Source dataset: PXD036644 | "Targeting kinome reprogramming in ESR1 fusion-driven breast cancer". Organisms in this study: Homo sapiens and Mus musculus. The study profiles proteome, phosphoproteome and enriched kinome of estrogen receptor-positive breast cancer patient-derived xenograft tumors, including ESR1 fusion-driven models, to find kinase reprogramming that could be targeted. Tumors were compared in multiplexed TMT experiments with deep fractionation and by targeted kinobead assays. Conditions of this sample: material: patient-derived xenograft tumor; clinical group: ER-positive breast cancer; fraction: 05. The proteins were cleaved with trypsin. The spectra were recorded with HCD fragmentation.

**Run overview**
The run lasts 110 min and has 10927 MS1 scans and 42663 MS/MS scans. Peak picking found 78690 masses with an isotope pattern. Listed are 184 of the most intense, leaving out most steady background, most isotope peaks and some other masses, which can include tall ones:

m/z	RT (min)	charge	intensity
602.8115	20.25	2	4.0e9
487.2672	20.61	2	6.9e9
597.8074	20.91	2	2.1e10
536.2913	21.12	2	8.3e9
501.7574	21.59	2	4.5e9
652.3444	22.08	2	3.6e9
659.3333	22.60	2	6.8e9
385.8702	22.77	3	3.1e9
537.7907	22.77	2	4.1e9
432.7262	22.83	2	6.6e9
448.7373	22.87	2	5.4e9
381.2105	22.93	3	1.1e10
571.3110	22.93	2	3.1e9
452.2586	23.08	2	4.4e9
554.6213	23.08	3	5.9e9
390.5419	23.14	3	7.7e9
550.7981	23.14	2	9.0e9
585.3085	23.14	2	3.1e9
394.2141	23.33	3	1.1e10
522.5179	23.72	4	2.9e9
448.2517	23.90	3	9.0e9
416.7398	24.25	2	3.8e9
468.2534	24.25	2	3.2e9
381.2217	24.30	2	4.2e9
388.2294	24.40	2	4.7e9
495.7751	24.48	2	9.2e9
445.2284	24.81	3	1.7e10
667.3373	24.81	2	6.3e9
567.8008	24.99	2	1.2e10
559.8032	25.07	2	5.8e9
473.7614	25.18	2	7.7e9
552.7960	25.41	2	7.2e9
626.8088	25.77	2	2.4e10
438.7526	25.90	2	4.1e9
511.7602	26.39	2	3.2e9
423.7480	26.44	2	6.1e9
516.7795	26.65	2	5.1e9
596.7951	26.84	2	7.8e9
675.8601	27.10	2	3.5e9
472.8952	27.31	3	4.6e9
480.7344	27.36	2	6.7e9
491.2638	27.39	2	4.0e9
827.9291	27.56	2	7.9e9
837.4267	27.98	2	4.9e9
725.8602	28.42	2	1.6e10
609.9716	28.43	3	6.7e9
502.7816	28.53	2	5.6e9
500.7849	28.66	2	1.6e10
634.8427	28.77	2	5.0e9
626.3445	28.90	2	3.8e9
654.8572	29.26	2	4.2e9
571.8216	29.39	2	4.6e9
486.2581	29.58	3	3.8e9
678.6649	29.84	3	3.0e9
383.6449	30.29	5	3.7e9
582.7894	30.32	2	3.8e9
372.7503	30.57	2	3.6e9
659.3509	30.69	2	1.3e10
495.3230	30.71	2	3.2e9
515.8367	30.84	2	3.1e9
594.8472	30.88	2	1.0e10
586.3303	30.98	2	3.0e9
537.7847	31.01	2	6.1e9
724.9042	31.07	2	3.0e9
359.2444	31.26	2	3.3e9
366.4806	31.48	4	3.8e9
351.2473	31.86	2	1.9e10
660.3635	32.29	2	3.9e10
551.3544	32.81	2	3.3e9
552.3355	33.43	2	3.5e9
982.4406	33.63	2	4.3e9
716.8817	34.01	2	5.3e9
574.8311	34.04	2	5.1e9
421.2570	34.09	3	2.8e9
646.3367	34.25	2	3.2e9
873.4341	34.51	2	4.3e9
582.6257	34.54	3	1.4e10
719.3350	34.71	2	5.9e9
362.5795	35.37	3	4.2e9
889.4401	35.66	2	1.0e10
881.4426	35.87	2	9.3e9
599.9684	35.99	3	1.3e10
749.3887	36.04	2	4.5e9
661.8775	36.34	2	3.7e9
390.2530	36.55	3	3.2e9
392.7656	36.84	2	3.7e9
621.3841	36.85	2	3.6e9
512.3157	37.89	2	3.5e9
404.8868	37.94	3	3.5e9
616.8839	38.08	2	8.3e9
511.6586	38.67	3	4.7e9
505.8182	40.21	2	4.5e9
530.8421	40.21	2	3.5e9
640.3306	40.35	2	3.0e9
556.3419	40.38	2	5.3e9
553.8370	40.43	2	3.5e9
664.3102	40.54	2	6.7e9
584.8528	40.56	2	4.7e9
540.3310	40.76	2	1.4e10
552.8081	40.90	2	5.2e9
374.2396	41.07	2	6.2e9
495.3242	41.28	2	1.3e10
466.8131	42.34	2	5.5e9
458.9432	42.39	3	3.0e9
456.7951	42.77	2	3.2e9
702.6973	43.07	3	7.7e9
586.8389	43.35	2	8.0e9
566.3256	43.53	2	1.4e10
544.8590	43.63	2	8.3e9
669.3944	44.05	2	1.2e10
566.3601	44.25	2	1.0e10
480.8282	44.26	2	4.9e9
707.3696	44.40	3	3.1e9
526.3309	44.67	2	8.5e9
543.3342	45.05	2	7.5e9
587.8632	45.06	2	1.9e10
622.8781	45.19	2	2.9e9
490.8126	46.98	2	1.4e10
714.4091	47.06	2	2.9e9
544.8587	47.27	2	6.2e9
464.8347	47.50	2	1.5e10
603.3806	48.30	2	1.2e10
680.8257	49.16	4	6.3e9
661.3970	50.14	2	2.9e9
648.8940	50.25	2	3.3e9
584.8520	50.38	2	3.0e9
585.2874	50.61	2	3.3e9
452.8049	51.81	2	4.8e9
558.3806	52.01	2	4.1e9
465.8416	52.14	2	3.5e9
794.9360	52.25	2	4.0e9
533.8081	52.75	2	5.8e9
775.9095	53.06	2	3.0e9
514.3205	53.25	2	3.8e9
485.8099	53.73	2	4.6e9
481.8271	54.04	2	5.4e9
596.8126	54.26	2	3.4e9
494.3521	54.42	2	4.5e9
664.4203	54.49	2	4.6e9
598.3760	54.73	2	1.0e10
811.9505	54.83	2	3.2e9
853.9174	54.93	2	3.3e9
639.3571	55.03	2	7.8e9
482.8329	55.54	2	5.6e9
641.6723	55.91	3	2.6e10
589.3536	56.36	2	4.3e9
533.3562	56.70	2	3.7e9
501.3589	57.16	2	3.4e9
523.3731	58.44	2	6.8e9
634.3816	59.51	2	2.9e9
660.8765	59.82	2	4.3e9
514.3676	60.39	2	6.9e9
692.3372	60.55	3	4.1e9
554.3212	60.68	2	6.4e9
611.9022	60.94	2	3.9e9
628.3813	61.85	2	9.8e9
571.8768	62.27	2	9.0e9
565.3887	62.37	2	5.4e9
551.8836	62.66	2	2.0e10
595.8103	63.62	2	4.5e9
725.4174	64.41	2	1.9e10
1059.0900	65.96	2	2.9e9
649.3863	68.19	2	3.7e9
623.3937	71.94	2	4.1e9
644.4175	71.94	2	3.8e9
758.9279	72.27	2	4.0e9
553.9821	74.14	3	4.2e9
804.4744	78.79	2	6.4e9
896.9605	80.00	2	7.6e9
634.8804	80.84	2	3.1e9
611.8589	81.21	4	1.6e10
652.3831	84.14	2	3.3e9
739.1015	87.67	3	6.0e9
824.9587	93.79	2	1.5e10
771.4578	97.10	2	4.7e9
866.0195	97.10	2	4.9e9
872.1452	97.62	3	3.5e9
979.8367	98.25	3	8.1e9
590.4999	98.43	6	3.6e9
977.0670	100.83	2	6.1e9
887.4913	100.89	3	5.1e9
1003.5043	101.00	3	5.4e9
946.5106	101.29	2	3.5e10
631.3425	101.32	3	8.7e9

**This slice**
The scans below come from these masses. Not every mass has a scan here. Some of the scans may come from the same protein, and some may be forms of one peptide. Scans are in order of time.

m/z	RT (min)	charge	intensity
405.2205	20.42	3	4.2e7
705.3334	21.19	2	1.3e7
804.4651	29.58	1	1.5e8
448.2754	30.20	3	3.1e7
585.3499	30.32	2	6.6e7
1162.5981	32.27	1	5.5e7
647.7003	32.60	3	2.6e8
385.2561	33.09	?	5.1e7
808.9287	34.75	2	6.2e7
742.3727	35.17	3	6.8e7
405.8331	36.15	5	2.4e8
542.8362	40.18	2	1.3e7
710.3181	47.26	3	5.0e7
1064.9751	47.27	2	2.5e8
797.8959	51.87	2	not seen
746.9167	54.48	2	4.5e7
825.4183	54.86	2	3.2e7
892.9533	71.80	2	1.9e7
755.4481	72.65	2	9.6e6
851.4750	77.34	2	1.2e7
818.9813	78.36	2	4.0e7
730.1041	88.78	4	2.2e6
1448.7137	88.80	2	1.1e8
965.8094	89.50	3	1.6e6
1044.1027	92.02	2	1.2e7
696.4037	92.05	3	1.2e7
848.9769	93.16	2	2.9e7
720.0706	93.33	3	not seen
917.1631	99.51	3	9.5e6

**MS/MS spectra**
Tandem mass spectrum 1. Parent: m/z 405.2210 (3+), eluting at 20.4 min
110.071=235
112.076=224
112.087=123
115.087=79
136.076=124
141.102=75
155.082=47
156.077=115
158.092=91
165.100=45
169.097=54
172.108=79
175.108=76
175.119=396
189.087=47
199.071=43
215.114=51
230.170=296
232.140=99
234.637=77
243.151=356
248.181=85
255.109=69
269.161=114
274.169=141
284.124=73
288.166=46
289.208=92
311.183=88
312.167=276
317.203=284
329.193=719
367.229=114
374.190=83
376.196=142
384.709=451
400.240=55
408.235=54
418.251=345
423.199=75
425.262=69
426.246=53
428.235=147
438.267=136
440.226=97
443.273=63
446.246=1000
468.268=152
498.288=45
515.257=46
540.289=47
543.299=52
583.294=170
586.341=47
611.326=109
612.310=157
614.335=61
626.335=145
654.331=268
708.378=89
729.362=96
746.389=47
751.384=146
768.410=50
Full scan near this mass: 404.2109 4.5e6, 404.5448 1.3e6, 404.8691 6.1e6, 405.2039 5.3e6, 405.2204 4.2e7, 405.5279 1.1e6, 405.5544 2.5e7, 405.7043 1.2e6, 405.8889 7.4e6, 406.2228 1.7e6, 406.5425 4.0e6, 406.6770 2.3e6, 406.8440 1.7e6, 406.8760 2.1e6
Explained peaks: 112.09 immonium R-NH3, 141.10 internal PA-CO, 155.08 internal PG, 158.09 y1-NH3, 165.10 y3^2, 169.10 internal PA, 175.12 y1, 215.11 y2-NH3, 230.17 intact tag, 232.14 y2, 234.64 y4-NH3^2, 243.15 y4^2, 284.12 internal PAD, 289.21 a1, 311.18 y3-H2O, 312.17 y3-NH3, 317.20 b1, 329.19 y3, 376.20 y7-NH3^2, 384.71 y7^2, 418.25 a2, 428.24 b2-H2O, 440.23 y8-H2O^2, 446.25 b2, 468.27 y4-NH3, 543.30 b3, 583.29 y5-NH3, 586.34 a4, 614.34 b4, 654.33 y6-NH3, 729.36 b5, 751.38 y7-NH3, 768.41 y7
Candidate sequences:
1. (tmt)-SEPADRPGR [99%]

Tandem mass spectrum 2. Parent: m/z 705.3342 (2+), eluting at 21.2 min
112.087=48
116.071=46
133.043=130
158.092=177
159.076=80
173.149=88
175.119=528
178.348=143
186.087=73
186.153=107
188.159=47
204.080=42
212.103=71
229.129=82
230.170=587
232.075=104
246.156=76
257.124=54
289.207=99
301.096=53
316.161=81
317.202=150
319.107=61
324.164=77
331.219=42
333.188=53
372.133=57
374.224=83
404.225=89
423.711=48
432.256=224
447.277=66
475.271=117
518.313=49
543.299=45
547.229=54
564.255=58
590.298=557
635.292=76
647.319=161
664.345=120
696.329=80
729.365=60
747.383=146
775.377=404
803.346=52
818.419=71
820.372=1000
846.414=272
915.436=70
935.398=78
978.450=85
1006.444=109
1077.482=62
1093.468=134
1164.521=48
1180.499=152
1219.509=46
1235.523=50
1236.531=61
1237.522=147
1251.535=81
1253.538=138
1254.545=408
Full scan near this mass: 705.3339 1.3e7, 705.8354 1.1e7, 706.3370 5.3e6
Explained peaks: 112.09 immonium R-NH3, 133.04 immonium C(cam), 158.09 y1-NH3, 159.08 internal GT, 175.12 y1, 186.09 internal GQ, 204.08 internal AC(cam)-CO, 229.13 y2-NH3, 230.17 intact tag, 232.08 internal AC(cam), 246.16 y2, 257.12 internal GQA, 289.21 a1, 301.10 internal C(cam)AS-H2O, 316.16 y3-NH3, 317.20 b1, 319.11 internal C(cam)AS, 333.19 y3, 374.22 b2, 404.23 y4, 447.28 a3, 475.27 b3, 564.26 y5, 590.30 b4, 635.29 y6, 647.32 b5, 696.33 prec-H2O^2, 747.38 a6, 775.38 b6, 803.35 y8-NH3, 818.42 a7, 820.37 y8, 846.41 b7, 935.40 y9, 978.45 a8, 1006.44 b8, 1077.48 b9, 1093.47 y11, 1164.52 b10
Candidate sequences:
1. (tmt)-SGTDGQAC(cam)ASAR [99%]

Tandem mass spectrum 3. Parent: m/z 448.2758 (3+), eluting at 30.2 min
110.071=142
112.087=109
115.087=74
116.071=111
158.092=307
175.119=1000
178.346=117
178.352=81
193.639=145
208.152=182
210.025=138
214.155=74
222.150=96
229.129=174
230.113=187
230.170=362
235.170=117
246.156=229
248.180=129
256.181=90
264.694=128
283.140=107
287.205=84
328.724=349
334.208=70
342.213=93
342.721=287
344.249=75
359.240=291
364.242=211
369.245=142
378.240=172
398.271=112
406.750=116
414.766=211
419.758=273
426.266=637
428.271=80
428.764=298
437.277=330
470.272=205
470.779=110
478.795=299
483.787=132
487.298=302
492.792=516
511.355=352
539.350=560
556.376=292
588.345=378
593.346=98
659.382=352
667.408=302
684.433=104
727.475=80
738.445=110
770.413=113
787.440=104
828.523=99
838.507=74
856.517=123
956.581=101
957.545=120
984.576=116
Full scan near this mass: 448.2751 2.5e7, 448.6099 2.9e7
Explained peaks: 112.09 immonium R-NH3, 158.09 y1-NH3, 175.12 y1, 193.64 b1^2, 222.15 b2^2, 229.13 y2-NH3, 230.11 internal TQ, 230.17 intact tag, 246.16 y2, 334.21 b4-NH3^2, 342.21 y3-NH3, 342.72 b4^2, 359.24 y3, 378.24 b5^2, 419.76 b6-H2O^2, 426.27 b2-NH3, 428.76 b6^2, 470.27 y4-NH3, 483.79 b7-H2O^2, 487.30 y4, 492.79 b7^2, 539.35 b3-NH3, 556.38 b3, 588.35 y5, 659.38 y6, 667.41 b4-NH3, 684.43 b4, 738.45 b5-NH3, 770.41 y7-NH3, 787.44 y7, 828.52 a6, 838.51 b6-H2O, 856.52 b6, 956.58 a7, 957.55 y9, 984.58 b7
Candidate sequences:
1. (tmt)-RGLQATQLAR [99%]

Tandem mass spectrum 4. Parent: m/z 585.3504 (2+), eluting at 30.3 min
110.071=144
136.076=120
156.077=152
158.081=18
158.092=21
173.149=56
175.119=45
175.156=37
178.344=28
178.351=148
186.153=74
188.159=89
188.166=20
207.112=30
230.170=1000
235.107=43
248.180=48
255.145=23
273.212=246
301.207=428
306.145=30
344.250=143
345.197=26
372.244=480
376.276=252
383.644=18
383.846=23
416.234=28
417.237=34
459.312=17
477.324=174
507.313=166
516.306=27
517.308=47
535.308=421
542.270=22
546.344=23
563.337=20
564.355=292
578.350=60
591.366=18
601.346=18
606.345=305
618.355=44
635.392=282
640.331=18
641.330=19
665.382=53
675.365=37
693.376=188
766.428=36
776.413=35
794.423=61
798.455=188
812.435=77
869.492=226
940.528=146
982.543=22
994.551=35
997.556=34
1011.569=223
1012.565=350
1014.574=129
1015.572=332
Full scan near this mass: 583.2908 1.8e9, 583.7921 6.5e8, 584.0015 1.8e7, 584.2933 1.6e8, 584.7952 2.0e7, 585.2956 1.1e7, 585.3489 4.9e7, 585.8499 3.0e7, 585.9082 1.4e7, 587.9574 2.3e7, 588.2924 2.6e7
Explained peaks: 136.08 immonium Y, 207.11 internal AY-CO, 230.17 intact tag, 235.11 internal AY, 273.21 a1, 301.21 b1, 306.15 internal AYA, 344.25 a2, 372.24 b2, 376.28 y1, 459.31 y2-H2O, 477.32 y2, 507.31 a3, 535.31 b3, 546.34 y3-H2O, 564.36 y3, 578.35 a4, 606.35 b4, 635.39 y4, 665.38 a5, 675.37 b5-H2O, 693.38 b5, 766.43 a6, 776.41 b6-H2O, 794.42 b6, 798.46 y5, 869.49 y6
Candidate sequences:
1. (tmt)-AAYASTK(tmt) [99%]

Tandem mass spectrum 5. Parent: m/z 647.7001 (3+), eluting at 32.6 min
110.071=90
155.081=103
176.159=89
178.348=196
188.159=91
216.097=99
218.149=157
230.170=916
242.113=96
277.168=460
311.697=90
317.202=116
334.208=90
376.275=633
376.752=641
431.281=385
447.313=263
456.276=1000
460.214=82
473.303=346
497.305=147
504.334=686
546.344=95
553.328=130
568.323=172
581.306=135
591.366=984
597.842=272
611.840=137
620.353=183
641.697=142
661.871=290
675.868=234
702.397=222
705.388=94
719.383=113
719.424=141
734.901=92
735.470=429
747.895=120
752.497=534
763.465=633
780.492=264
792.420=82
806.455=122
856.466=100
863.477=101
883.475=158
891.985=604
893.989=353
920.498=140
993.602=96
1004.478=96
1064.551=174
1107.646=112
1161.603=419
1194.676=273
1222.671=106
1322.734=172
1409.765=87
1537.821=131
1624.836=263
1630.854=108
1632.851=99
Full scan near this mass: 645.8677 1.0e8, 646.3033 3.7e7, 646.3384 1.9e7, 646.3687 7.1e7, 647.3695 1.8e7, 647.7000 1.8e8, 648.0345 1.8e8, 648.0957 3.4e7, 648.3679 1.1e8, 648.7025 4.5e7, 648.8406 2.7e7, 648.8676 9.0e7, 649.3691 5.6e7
Explained peaks: 155.08 internal PG, 216.10 internal SQ, 230.17 intact tag, 242.11 internal PGS, 277.17 b3-NH3^2, 317.20 b1, 334.21 b4^2, 376.28 y1, 447.31 y2, 456.28 b2-NH3, 473.30 b2, 504.33 y3, 553.33 b3-NH3, 568.32 b10^2, 581.31 y11^2, 591.37 y4, 611.84 b11^2, 641.70 prec-H2O^3, 675.87 b12^2, 702.40 y5-NH3, 719.38 b13^2, 719.42 y5, 734.90 y14^2, 747.90 b14^2, 752.50 a5, 763.47 b5-NH3, 780.49 b5, 806.46 y6, 863.48 y7, 920.50 y8, 1064.55 y10, 1161.60 y11, 1194.68 a11, 1222.67 b11
Candidate sequences:
1. (tmt)-SRPPLPGSGGSQSGAK(tmt) [99%]

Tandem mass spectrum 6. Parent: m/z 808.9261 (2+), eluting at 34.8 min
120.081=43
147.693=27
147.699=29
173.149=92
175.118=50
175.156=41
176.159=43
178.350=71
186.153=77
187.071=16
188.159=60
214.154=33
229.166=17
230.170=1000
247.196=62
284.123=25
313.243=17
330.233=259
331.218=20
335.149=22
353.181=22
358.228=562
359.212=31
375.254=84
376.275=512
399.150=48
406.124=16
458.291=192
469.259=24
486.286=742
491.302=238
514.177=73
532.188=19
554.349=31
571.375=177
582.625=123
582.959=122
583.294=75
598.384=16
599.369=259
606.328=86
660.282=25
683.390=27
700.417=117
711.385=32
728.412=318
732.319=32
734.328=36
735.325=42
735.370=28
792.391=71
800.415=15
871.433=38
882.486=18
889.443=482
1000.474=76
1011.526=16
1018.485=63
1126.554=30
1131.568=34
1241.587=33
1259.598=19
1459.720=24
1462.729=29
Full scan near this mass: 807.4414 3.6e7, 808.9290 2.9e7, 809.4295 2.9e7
Explained peaks: 187.07 internal GE, 230.17 intact tag, 284.12 internal EPG, 330.23 a1, 358.23 b1, 376.28 y1, 399.15 internal PGED, 458.29 a2, 469.26 b2-NH3, 486.29 b2, 491.30 y2, 514.18 internal PGEDD, 571.38 a3, 599.37 b3, 606.33 y3, 700.42 a4, 711.39 b4-NH3, 728.41 b4, 735.37 y4, 792.39 y5, 800.42 prec-NH3^2, 871.43 y6-H2O, 882.49 b6, 889.44 y6, 1000.47 y7-H2O, 1011.53 b7, 1018.49 y7, 1126.55 b8, 1131.57 y8, 1241.59 b9
Candidate sequences:
1. (tmt)-QQIEPGEDDK(tmt) [99%]

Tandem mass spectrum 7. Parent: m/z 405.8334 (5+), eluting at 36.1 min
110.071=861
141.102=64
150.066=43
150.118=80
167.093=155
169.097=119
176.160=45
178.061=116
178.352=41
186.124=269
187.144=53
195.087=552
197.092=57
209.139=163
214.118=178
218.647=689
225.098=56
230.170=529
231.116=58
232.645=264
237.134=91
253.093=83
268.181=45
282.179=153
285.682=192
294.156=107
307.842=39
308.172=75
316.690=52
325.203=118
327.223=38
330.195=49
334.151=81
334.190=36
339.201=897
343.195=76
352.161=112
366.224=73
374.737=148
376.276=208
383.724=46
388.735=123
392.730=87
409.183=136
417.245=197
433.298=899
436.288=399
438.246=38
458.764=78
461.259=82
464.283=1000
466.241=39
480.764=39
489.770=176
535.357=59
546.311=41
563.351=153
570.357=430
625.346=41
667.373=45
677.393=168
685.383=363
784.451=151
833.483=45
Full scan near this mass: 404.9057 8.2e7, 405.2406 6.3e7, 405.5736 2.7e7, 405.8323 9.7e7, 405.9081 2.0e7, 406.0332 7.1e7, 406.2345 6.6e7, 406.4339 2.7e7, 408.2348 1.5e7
Explained peaks: 110.07 immonium H, 167.09 internal GH-CO, 186.12 internal VN-CO, 195.09 internal GH, 209.14 internal HV-CO, 214.12 internal VN, 225.10 internal DH-CO, 230.17 intact tag, 232.65 b2^2, 237.13 internal HV, 253.09 internal DH, 282.18 b3^2, 285.68 y3^2, 294.16 internal GHV, 307.84 y6^3, 308.17 internal IGH, 327.22 b1, 330.20 b4-H2O^2, 334.19 y4-H2O^2, 339.20 b4^2, 343.20 y4^2, 352.16 internal HVD, 376.28 y1, 383.72 y5-H2O^2, 388.74 b5^2, 392.73 y5^2, 409.18 internal GHVD, 417.25 b6^2, 433.30 y2, 436.29 a2, 458.76 b7-H2O^2, 461.26 y6^2, 464.28 b2, 480.76 y7-H2O^2, 489.77 y7^2, 535.36 a3, 546.31 y8^2, 563.35 b3, 570.36 y3, 625.35 y10^2, 667.37 y4-H2O, 677.39 b4, 685.38 y4, 784.45 y5, 833.48 b6
Candidate sequences:
1. (tmt)-PHVNVGTIGHVDHGK(tmt) [99%]

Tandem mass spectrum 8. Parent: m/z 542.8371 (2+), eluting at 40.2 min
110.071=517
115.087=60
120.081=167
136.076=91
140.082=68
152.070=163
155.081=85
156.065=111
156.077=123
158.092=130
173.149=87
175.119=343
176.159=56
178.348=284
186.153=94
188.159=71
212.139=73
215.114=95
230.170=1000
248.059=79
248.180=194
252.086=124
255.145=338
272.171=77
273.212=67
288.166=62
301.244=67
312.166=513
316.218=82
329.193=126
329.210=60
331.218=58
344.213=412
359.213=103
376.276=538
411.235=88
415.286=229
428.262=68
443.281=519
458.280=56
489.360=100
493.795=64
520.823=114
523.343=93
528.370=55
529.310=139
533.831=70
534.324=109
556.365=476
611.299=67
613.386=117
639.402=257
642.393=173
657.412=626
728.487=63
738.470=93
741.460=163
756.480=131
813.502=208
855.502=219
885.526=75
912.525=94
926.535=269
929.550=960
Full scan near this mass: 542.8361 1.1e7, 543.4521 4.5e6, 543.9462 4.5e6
Explained peaks: 155.08 internal GP, 158.09 y1-NH3, 175.12 y1, 230.17 intact tag, 255.15 y2-NH3, 272.17 y2, 312.17 y3-NH3, 316.22 a1, 329.19 y3, 344.21 b1, 411.24 y4-NH3, 415.29 a2, 428.26 y4, 443.28 b2, 528.37 a3, 529.31 y5, 533.83 prec-H2O^2, 534.32 prec-NH3^2, 556.37 b3, 639.40 b4-H2O, 642.39 y6, 657.41 b4, 728.49 a5, 738.47 b5-H2O, 741.46 y7, 756.48 b5, 813.50 b6
Candidate sequences:
1. (tmt)-NVITVGPR [99%]

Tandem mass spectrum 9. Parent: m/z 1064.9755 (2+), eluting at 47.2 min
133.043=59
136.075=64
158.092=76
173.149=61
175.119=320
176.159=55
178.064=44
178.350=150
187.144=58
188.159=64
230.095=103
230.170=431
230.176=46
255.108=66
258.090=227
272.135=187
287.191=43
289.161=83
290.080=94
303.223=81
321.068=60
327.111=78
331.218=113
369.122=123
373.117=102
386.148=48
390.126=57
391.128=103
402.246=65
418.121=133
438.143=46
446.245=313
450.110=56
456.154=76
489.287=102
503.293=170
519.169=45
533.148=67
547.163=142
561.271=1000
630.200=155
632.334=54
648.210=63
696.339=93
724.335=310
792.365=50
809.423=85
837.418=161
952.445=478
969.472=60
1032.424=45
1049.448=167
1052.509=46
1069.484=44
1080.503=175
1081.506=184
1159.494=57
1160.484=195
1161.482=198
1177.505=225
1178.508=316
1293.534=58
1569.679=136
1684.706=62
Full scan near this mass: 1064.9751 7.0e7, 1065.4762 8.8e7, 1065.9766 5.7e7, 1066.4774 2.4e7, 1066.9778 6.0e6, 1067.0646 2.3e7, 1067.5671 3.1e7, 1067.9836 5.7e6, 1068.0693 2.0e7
Explained peaks: 133.04 immonium C(cam), 136.08 immonium Y, 158.09 y1-NH3, 175.12 y1, 230.10 internal PC(cam)-CO, 230.17 intact tag, 258.09 internal PC(cam), 272.14 y2-NH3, 289.16 y2, 290.08 internal C(cam)E, 303.22 a1, 321.07 internal C(cam)C(cam), 331.22 b1, 373.12 internal C(cam)ET-H2O, 386.15 internal QPC(cam), 391.13 internal C(cam)ET, 402.25 y3, 418.12 internal PC(cam)C(cam), 446.25 b2, 450.11 internal C(cam)C(cam)E, 503.29 y4, 547.16 internal PC(cam)C(cam)E, 561.27 b3, 632.33 y5, 648.21 internal PC(cam)C(cam)ET, 696.34 a4, 724.34 b4, 792.37 y6, 809.42 a5, 837.42 b5, 952.45 b6, 1032.42 y8-NH3, 1049.45 y8, 1052.51 a7, 1080.50 b7, 1081.51 b7 13C, 1159.49 y9-H2O, 1160.48 y9-NH3, 1161.48 y9-NH3 13C, 1177.51 y9, 1178.51 y9 13C
Candidate sequences:
1. (tmt)-TDDYLDQPC(cam)C(cam)ETINR [99%]

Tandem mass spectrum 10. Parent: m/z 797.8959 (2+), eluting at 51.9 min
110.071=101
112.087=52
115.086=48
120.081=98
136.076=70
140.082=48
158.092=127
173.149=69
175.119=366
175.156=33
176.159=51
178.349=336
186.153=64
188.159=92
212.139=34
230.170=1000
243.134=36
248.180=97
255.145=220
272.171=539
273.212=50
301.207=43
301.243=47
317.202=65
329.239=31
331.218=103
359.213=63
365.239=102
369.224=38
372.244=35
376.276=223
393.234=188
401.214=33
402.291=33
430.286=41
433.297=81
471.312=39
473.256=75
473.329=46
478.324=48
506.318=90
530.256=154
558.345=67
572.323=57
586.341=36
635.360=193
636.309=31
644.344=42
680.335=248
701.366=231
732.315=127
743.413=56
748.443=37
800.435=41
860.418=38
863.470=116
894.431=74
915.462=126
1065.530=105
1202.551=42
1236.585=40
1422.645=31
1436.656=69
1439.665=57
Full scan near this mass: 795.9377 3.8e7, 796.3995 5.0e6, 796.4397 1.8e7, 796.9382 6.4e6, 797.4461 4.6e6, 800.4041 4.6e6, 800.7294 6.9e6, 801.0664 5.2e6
Explained peaks: 112.09 immonium R-NH3, 136.08 immonium Y, 158.09 y1-NH3, 175.12 y1, 230.17 intact tag, 255.15 y2-NH3, 272.17 y2, 365.24 a1, 393.23 b1, 401.21 y3, 478.32 a2, 506.32 b2, 530.26 y4, 635.36 b3, 732.32 y6, 748.44 b4, 863.47 b5, 1065.53 b7, 1202.55 y10
Candidate sequences:
1. (tmt)-YIEIDSDEEPR [99%]

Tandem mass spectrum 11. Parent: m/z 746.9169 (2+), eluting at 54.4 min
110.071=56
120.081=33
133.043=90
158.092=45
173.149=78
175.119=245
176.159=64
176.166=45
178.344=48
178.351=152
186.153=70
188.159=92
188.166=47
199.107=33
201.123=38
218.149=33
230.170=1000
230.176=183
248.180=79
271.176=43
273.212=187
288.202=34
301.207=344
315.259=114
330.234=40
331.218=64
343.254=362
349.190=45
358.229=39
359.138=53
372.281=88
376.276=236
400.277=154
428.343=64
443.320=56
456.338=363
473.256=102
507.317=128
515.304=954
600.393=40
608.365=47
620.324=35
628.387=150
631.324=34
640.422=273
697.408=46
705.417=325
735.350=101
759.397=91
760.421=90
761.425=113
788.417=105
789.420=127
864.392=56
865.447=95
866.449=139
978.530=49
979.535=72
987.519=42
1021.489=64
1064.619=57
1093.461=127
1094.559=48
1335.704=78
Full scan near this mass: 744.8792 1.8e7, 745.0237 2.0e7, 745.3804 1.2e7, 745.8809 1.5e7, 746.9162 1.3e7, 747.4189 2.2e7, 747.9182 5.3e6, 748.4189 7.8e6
Explained peaks: 133.04 immonium C(cam), 230.17 intact tag, 273.21 a1, 301.21 b1, 359.14 internal C(cam)PT, 372.28 a2, 376.28 y1, 400.28 b2, 507.32 y2, 515.30 b3, 600.39 a4, 608.37 y3, 628.39 b4, 705.42 y4, 760.42 a5, 788.42 b5, 865.45 y5, 978.53 y6
Candidate sequences:
1. (tmt)-AVDIC(cam)PTMK(tmt) [99%]

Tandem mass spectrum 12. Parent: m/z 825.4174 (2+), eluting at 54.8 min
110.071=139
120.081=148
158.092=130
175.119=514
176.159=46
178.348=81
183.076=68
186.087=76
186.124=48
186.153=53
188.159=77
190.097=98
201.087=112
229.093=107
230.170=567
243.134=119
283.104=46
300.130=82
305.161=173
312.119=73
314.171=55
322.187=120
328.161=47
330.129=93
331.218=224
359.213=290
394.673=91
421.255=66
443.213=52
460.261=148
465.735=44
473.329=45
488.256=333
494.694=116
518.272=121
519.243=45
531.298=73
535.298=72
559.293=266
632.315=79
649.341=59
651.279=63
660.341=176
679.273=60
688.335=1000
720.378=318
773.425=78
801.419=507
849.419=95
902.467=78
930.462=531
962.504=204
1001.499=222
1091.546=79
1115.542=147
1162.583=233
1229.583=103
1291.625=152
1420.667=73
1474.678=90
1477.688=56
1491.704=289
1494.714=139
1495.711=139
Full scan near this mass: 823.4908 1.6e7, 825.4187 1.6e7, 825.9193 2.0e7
Explained peaks: 120.08 immonium F, 158.09 y1-NH3, 175.12 y1, 183.08 internal EA-H2O, 186.09 internal AN, 201.09 internal EA, 229.09 internal NN, 230.17 intact tag, 243.13 internal EL, 300.13 internal ANN, 305.16 y2-NH3, 312.12 internal EAE-H2O, 314.17 internal AEL, 322.19 y2, 328.16 internal NNV, 330.13 internal EAE, 331.22 a1, 359.21 b1, 421.26 y3, 443.21 internal EAEL, 460.26 a2, 488.26 b2, 518.27 y4-NH3, 531.30 a3, 535.30 y4, 559.29 b3, 632.32 y5-NH3, 649.34 y5, 660.34 a4, 688.34 b4, 720.38 y6, 773.43 a5, 801.42 b5, 849.42 y7, 902.47 a6, 930.46 b6, 962.50 y8, 1001.50 b7, 1091.55 y9, 1115.54 b8, 1162.58 y10, 1229.58 b9, 1291.63 y11
Candidate sequences:
1. (tmt)-EEAELEANNVFR [99%]

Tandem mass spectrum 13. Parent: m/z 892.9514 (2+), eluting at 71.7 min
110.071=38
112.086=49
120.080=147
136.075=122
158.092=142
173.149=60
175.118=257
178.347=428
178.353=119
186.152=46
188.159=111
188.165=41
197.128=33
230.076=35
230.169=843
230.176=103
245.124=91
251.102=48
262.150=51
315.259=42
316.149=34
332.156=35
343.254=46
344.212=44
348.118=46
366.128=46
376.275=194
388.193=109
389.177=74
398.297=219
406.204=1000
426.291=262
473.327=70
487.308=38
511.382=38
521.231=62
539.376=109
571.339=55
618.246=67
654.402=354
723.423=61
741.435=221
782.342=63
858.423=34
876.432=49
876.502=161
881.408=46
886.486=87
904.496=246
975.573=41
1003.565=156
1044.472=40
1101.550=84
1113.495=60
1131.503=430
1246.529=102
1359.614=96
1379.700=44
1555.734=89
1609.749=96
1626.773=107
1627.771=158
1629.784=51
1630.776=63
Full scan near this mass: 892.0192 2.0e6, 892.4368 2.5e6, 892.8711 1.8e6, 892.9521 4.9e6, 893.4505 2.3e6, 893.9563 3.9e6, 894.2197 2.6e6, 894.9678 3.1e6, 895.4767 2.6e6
Explained peaks: 112.09 immonium R-NH3, 120.08 immonium F, 136.08 immonium Y, 158.09 y1-NH3, 175.12 y1, 230.08 internal ND, 230.17 intact tag, 245.12 y2-NH3, 251.10 internal SY, 262.15 y2, 316.15 internal LDS, 332.16 y3-NH3, 348.12 internal DSY-H2O, 366.13 internal DSY, 388.19 y4-H2O, 389.18 y4-NH3, 398.30 a2, 406.20 y4, 426.29 b2, 511.38 a3, 521.23 y5, 539.38 b3, 618.25 y6-NH3, 654.40 b4, 723.42 b5-H2O, 741.44 b5, 782.34 y7, 876.50 a6, 881.41 y8, 886.49 b6-H2O, 904.50 b6, 975.57 a7, 1003.57 b7, 1044.47 y9, 1113.50 y10-H2O, 1131.50 y10, 1246.53 y11, 1359.61 y12, 1379.70 b10
Candidate sequences:
1. (tmt)-PVLDSYVFNDGSSR [99%]

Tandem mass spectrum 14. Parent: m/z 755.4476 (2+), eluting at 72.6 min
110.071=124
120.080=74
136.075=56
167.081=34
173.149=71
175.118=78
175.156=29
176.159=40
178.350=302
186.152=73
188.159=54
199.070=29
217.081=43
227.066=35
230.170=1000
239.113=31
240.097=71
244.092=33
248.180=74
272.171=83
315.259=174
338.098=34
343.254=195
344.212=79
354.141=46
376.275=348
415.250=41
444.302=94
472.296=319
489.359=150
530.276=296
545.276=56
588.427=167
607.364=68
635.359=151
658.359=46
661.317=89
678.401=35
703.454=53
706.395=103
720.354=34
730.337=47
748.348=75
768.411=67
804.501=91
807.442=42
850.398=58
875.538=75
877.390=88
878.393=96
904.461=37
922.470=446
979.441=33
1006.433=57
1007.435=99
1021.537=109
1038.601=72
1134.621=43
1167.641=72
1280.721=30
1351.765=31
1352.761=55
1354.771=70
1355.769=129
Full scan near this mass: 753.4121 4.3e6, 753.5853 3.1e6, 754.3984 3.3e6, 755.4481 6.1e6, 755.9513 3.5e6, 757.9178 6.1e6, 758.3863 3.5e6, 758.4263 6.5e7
Explained peaks: 136.08 immonium Y, 199.07 internal TD-H2O, 217.08 internal TD, 230.17 intact tag, 315.26 a1, 343.25 b1, 376.28 y1, 444.30 a2, 472.30 b2, 489.36 y2, 588.43 y3, 607.36 a3, 635.36 b3, 678.40 a4, 703.45 y4, 706.40 b4, 804.50 y5, 807.44 b5, 875.54 y6, 904.46 b6-H2O, 922.47 b6, 1021.54 b7, 1038.60 y7, 1134.62 b8, 1167.64 y8
Candidate sequences:
1. (tmt)-LEYATDVLK(tmt) [99%]

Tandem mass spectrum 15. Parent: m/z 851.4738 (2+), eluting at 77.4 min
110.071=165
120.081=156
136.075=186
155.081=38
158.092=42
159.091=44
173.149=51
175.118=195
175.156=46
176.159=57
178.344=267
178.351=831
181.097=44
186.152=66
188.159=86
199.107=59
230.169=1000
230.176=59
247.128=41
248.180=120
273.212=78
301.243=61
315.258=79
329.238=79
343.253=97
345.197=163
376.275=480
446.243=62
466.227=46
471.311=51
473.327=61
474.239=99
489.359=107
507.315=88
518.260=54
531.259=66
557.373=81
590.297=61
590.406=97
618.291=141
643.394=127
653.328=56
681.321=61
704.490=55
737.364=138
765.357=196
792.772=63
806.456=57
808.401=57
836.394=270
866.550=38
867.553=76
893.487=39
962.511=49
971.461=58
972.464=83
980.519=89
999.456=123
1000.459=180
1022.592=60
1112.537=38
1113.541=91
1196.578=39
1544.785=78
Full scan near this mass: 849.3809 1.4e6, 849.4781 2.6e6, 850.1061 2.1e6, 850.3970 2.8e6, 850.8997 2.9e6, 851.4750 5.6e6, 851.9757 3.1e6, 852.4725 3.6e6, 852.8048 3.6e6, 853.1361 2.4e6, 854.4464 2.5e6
Explained peaks: 120.08 immonium F, 136.08 immonium Y, 230.17 intact tag, 345.20 b1, 376.28 y1, 446.24 a2, 474.24 b2, 489.36 y2, 531.26 b3, 590.30 a4, 590.41 y3, 618.29 b4, 737.36 a5, 765.36 b5, 808.40 a6, 836.39 b6, 866.55 y5, 971.46 a7, 999.46 b7, 1112.54 b8
Candidate sequences:
1. (tmt)-DEGSFAYLTIK(tmt) [99%]

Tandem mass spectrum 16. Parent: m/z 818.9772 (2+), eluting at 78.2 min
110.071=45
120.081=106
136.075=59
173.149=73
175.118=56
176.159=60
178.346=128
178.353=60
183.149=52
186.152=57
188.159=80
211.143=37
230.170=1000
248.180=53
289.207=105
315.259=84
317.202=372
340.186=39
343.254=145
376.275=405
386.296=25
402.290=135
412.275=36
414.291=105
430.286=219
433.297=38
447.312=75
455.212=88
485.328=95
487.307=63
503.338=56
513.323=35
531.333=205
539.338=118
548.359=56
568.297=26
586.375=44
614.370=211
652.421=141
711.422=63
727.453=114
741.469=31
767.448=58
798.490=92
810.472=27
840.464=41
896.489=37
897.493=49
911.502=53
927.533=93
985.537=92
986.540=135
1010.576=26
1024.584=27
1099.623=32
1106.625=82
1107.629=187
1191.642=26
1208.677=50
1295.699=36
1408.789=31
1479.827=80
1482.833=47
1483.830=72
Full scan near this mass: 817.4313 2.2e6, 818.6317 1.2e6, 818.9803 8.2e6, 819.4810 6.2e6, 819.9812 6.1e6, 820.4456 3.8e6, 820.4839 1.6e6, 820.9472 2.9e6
Explained peaks: 136.08 immonium Y, 230.17 intact tag, 289.21 a1, 317.20 b1, 340.19 internal PLE, 376.28 y1, 402.29 a2, 412.28 b2-H2O, 430.29 b2, 455.21 internal PLED, 503.34 a3, 513.32 b3-H2O, 531.33 b3, 539.34 y2, 568.30 internal PLEDL, 652.42 y3, 741.47 b5, 767.45 y4, 810.47 prec-NH3^2, 896.49 y5, 985.54 b7, 1106.63 y7
Candidate sequences:
1. (tmt)-SITPLEDLYK(tmt) [99%]

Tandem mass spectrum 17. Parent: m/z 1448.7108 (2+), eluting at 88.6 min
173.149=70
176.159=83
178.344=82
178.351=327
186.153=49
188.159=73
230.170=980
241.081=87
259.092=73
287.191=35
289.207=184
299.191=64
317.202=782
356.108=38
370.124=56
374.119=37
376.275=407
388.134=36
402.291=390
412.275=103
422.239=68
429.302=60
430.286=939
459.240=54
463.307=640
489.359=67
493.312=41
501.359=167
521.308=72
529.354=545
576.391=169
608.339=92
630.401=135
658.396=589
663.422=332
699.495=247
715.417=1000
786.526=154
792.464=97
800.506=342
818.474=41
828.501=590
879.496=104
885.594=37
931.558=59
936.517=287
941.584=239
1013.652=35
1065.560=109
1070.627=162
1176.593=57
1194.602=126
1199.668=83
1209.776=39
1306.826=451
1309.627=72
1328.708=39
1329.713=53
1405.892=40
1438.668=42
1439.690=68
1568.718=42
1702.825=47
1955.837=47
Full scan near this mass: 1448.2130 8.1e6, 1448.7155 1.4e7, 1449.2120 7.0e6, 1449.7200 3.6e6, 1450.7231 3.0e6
Explained peaks: 230.17 intact tag, 241.08 internal EE-H2O, 259.09 internal EE, 289.21 a1, 317.20 b1, 356.11 internal EED-H2O, 370.12 internal EEE-H2O, 374.12 internal EED, 376.28 y1, 388.13 internal EEE, 402.29 a2, 412.28 b2-H2O, 430.29 b2, 463.31 y2, 501.36 a3, 529.35 b3, 576.39 y3, 630.40 a4, 658.40 b4, 663.42 y4, 715.42 b5, 792.46 y5, 800.51 a6, 828.50 b6, 879.50 y6, 936.52 y7, 941.58 b7, 1065.56 y8, 1070.63 b8, 1176.59 y9-H2O, 1194.60 y9, 1199.67 b9, 1309.63 y10, 1328.71 b10, 1329.71 b10 13C, 1438.67 y11, 1439.69 prec-NH3^2
Candidate sequences:
1. (tmt)-SIVEGIIEEEEEDEEGSESISK(tmt) with an M+1 precursor [99%]

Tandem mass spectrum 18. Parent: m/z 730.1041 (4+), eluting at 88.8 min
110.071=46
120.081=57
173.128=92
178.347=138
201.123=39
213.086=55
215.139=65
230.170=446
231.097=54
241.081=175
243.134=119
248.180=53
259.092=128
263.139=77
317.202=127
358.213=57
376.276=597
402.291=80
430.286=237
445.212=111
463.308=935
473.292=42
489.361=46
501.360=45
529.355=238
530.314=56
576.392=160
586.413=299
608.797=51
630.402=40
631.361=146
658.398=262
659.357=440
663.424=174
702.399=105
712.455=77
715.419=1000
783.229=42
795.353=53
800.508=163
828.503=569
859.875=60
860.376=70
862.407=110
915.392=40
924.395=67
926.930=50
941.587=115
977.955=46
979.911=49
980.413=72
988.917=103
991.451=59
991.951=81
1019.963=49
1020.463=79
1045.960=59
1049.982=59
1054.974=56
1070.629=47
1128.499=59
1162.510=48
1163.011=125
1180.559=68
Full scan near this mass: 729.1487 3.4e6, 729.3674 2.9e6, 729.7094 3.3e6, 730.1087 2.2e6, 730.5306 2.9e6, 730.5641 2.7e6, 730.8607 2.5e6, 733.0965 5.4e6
Explained peaks: 173.13 internal SI-CO, 201.12 internal SI, 215.14 internal IE-CO, 230.17 intact tag, 231.10 internal EE-CO, 241.08 internal EE-H2O, 243.13 internal IE, 259.09 internal EE, 317.20 b1, 376.28 y1, 402.29 a2, 430.29 b2, 463.31 y2, 501.36 a3, 529.36 b3, 576.39 y3, 630.40 a4, 658.40 b4, 663.42 y4, 715.42 b5, 795.35 y12^2, 800.51 a6, 828.50 b6, 859.88 y13^2, 860.38 y13^2 13C, 915.39 y14-H2O^2, 924.40 y14^2, 941.59 b7, 979.91 y15-H2O^2, 980.41 y15-NH3^2, 988.92 y15^2, 1070.63 b8
Candidate sequences:
1. (tmt)-SIVEGIIEEEEEDEEGSESISK(tmt) plus a sodium ion in place of a proton (+21.982 Da), site not determined [90%]

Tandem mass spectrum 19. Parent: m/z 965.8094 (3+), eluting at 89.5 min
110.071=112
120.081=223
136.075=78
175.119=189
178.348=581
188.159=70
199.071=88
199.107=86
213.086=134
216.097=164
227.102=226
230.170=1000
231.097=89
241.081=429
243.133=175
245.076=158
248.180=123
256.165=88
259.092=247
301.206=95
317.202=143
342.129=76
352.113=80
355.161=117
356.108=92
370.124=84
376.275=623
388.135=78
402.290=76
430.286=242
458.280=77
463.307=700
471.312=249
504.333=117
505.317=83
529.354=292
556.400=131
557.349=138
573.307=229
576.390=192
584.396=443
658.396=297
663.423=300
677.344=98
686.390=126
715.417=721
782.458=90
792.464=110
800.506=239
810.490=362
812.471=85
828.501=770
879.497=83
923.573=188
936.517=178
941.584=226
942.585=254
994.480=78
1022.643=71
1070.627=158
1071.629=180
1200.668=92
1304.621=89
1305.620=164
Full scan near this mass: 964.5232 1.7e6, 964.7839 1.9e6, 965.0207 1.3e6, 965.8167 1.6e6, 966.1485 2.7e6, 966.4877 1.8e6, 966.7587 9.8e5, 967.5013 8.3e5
Relative to scan 18, the neutral mass is about 21.98 Da lighter. Recurring here: scan 18's b5, b6, b7, b8, y1, y2, y3 and y4.
Explained peaks: 230.17 intact tag, 231.10 internal EE-CO, 241.08 internal EE-H2O, 243.13 internal IE, 245.08 internal ED, 259.09 internal EE, 317.20 b1, 370.12 internal EEE-H2O, 376.28 y1, 388.14 internal EEE, 402.29 a2, 430.29 b2, 463.31 y2, 529.35 b3, 576.39 y3, 658.40 b4, 663.42 y4, 715.42 b5, 792.46 y5, 800.51 a6, 810.49 b6-H2O, 828.50 b6, 879.50 y6, 923.57 b7-H2O, 936.52 y7, 941.58 b7, 942.59 b7 13C, 1070.63 b8, 1071.63 b8 13C
Candidate sequences:
1. (tmt)-SIVEGIIEEEEEDEEGSESISK(tmt) [99%]

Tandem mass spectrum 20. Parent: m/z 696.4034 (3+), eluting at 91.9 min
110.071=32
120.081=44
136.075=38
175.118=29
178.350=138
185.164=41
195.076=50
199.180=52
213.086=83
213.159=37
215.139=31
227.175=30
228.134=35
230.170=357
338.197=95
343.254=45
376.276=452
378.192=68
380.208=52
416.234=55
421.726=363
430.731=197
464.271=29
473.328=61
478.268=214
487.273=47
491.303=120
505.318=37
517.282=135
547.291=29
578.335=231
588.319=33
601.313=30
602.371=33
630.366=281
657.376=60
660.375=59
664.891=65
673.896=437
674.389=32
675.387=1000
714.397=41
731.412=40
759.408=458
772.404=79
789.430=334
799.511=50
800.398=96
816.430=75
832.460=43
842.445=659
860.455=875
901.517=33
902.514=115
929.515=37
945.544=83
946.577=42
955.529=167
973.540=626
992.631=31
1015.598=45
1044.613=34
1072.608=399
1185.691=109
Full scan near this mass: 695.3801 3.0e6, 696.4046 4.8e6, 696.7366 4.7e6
Explained peaks: 185.16 internal LV-CO, 199.18 internal LL-CO, 213.16 internal LV, 215.14 internal TL, 227.18 internal LL, 228.13 internal LN, 230.17 intact tag, 338.20 y4^2, 376.28 y1, 416.23 b2, 491.30 y2, 517.28 b3, 578.34 y3, 602.37 a4, 630.37 b4, 657.38 y4-H2O, 675.39 y4, 731.41 a5, 759.41 b5, 772.40 y5-NH3, 789.43 y5, 832.46 a6, 842.45 b6-H2O, 860.46 b6, 902.51 y6, 945.54 a7, 955.53 b7-H2O, 973.54 b7, 1015.60 y7, 1044.61 a8, 1072.61 b8, 1185.69 b9
Candidate sequences:
1. (tmt)-GETLETLVLLNPSDK(tmt) [99%]

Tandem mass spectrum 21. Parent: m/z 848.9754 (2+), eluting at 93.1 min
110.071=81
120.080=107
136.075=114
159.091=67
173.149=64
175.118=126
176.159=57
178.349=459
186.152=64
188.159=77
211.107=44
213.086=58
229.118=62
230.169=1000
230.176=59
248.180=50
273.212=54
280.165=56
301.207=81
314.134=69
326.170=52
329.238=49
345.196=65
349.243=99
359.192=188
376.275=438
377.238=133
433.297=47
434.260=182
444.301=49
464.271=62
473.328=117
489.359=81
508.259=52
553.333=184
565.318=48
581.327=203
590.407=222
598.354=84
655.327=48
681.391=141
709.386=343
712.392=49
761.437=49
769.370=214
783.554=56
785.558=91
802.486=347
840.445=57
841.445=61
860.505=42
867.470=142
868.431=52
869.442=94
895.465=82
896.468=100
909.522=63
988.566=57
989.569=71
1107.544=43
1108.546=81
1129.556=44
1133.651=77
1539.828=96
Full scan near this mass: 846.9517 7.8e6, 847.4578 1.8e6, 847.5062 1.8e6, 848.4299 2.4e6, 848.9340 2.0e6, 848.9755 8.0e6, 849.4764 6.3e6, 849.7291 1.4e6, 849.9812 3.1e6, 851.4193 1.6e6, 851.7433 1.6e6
Explained peaks: 120.08 immonium F, 159.09 immonium W, 230.17 intact tag, 314.13 internal PDT, 349.24 a1, 376.28 y1, 377.24 b1, 434.26 b2, 489.36 y2, 553.33 a3, 581.33 b3, 590.41 y3, 681.39 a4, 709.39 b4, 802.49 y5, 867.47 a5, 895.47 b5, 988.57 y6, 1107.54 b7
Candidate sequences:
1. (tmt)-FGFQWPDTLK(tmt) [99%]

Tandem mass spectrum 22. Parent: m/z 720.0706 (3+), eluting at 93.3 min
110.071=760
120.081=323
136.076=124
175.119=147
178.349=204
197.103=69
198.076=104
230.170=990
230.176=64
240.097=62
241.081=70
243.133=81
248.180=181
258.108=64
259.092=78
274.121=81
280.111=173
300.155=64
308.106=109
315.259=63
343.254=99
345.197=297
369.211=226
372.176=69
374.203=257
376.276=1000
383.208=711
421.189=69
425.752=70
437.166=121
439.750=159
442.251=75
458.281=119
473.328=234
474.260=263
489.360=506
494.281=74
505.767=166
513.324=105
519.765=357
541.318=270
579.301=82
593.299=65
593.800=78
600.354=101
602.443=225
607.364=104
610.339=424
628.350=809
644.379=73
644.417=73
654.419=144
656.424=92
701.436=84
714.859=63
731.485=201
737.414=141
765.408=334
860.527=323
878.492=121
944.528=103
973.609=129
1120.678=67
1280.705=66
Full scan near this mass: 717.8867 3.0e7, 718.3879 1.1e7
Explained peaks: 110.07 immonium H, 120.08 immonium F, 230.17 intact tag, 241.08 internal EE-H2O, 243.13 internal IE, 259.09 internal EE, 274.12 internal IC(cam), 280.11 internal C(cam)F-CO, 308.11 internal C(cam)F, 345.20 b1, 372.18 internal IEE, 374.20 b5-H2O^2, 376.28 y1, 383.21 b5^2, 421.19 internal IC(cam)F, 439.75 b6^2, 442.25 b2, 489.36 y2, 513.32 a3, 519.77 b7^2, 541.32 b3, 593.30 b8^2, 593.80 b8^2 13C, 600.35 a4, 602.44 y3, 610.34 b4-H2O, 628.35 b4, 731.49 y4, 737.41 a5, 765.41 b5, 860.53 y5, 878.49 b6, 973.61 y6, 1120.68 y7, 1280.71 y8
Candidate sequences:
1. (tmt)-DPVSHIC(cam)FIEEIIK(tmt) [99%]

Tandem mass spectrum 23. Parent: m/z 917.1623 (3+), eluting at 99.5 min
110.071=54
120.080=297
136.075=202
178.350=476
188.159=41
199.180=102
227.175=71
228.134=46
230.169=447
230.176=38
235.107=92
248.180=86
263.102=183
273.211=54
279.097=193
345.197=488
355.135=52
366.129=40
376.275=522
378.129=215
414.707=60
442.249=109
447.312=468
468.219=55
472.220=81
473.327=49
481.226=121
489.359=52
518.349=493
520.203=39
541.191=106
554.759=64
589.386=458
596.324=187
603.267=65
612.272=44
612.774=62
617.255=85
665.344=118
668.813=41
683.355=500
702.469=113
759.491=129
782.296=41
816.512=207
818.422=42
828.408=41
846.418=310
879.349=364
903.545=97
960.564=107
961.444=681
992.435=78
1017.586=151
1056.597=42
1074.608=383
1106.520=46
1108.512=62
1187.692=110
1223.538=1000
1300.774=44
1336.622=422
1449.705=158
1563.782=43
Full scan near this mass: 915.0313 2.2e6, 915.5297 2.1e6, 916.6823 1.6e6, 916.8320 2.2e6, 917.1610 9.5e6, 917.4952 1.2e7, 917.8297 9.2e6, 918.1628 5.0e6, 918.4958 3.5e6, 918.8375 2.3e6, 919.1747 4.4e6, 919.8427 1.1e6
Explained peaks: 120.08 immonium F, 136.08 immonium Y, 199.18 internal LI-CO, 227.18 internal LI, 228.13 internal IGG, 230.17 intact tag, 235.11 internal DF-CO, 263.10 internal DF, 279.10 internal YD, 345.20 b1, 366.13 internal SYD, 376.28 y1, 378.13 internal DFD, 442.25 b2, 447.31 y2, 518.35 y3, 520.20 internal PGSYD, 541.19 internal YDFD, 589.39 y4, 596.32 b4, 617.26 internal PPGSYD, 665.34 b5-H2O, 683.36 b5, 702.47 y5, 759.49 y6, 816.51 y7, 818.42 a6, 828.41 b6-H2O, 846.42 b6, 903.55 y8, 960.56 y9, 961.44 b7, 1017.59 y10, 1056.60 y11-H2O, 1074.61 y11, 1108.51 b8, 1187.69 y12, 1223.54 b9, 1300.77 y13, 1336.62 b10, 1449.71 b11
Candidate sequences:
1. (tmt)-DPPGSYDFDLIIIGGGSGGLAAAK(tmt) [99%]

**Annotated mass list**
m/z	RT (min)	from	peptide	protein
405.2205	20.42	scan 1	(tmt)-SEPADRPGR	Map1s
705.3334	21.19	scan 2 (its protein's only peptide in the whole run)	(tmt)-SGTDGQAC(cam)ASAR	DNAAF2 (rests on one peptide)
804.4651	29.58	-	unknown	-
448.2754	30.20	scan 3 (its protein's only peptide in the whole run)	(tmt)-RGLQATQLAR	TSTD1 (rests on one peptide)
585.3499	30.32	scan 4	(tmt)-AAYASTK(tmt)	PLIN3
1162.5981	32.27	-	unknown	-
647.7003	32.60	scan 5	(tmt)-SRPPLPGSGGSQSGAK(tmt)	PPME1
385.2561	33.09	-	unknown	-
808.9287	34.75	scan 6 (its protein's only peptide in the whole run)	(tmt)-QQIEPGEDDK(tmt)	EEF1AKMT1 (rests on one peptide)
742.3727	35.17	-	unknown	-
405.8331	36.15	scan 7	(tmt)-PHVNVGTIGHVDHGK(tmt)	TUFM
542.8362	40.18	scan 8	(tmt)-NVITVGPR	CAT
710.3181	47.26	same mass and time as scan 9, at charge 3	(tmt)-TDDYLDQPC(cam)C(cam)ETINR	Gdi2
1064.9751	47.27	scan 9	(tmt)-TDDYLDQPC(cam)C(cam)ETINR	Gdi2
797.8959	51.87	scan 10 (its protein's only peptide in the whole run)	(tmt)-YIEIDSDEEPR	SDAD1 (rests on one peptide)
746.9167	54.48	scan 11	(tmt)-AVDIC(cam)PTMK(tmt)	C5
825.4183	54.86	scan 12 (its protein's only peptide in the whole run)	(tmt)-EEAELEANNVFR	Cmpk2 (rests on one peptide)
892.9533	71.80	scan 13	(tmt)-PVLDSYVFNDGSSR	TSG101
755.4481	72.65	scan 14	(tmt)-LEYATDVLK(tmt)	PLXNA4 (or a close relative)
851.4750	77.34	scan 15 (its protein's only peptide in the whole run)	(tmt)-DEGSFAYLTIK(tmt)	Armt1 (rests on one peptide)
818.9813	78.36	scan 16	(tmt)-SITPLEDLYK(tmt)	Gdi2
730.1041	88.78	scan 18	(tmt)-SIVEGIIEEEEEDEEGSESISK(tmt) with a sodium ion in place of a proton (+21.982 Da); the site is not settled	PPME1
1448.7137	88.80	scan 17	(tmt)-SIVEGIIEEEEEDEEGSESISK(tmt) with an M+1 precursor	PPME1
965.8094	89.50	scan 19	(tmt)-SIVEGIIEEEEEDEEGSESISK(tmt)	PPME1
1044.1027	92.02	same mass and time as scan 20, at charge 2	(tmt)-GETLETLVLLNPSDK(tmt)	Map1s
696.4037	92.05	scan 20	(tmt)-GETLETLVLLNPSDK(tmt)	Map1s
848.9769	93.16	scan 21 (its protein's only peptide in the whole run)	(tmt)-FGFQWPDTLK(tmt)	FZD1 (rests on one peptide)
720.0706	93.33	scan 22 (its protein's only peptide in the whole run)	(tmt)-DPVSHIC(cam)FIEEIIK(tmt)	Cog5 (rests on one peptide)
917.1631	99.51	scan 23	(tmt)-DPPGSYDFDLIIIGGGSGGLAAAK(tmt)	Txnrd1

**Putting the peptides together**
- Scans 1 and 20: 2 peptides of Microtubule-associated protein 1S (Map1s, Q8C052, Mus musculus). These scans cover residues 85-99 and 815-823 of its 973 residues.
- Scans 5, 17, 18 and 19: 2 peptides of Protein phosphatase methylesterase 1 (PPME1, Q9Y570). These scans cover residues 15-30 and 249-270 of its 386 residues.
- Scans 9 and 16: 2 peptides of Rab GDP dissociation inhibitor beta (Gdi2, Q61598, Mus musculus). These scans cover residues 45-54 and 194-208 of its 445 residues.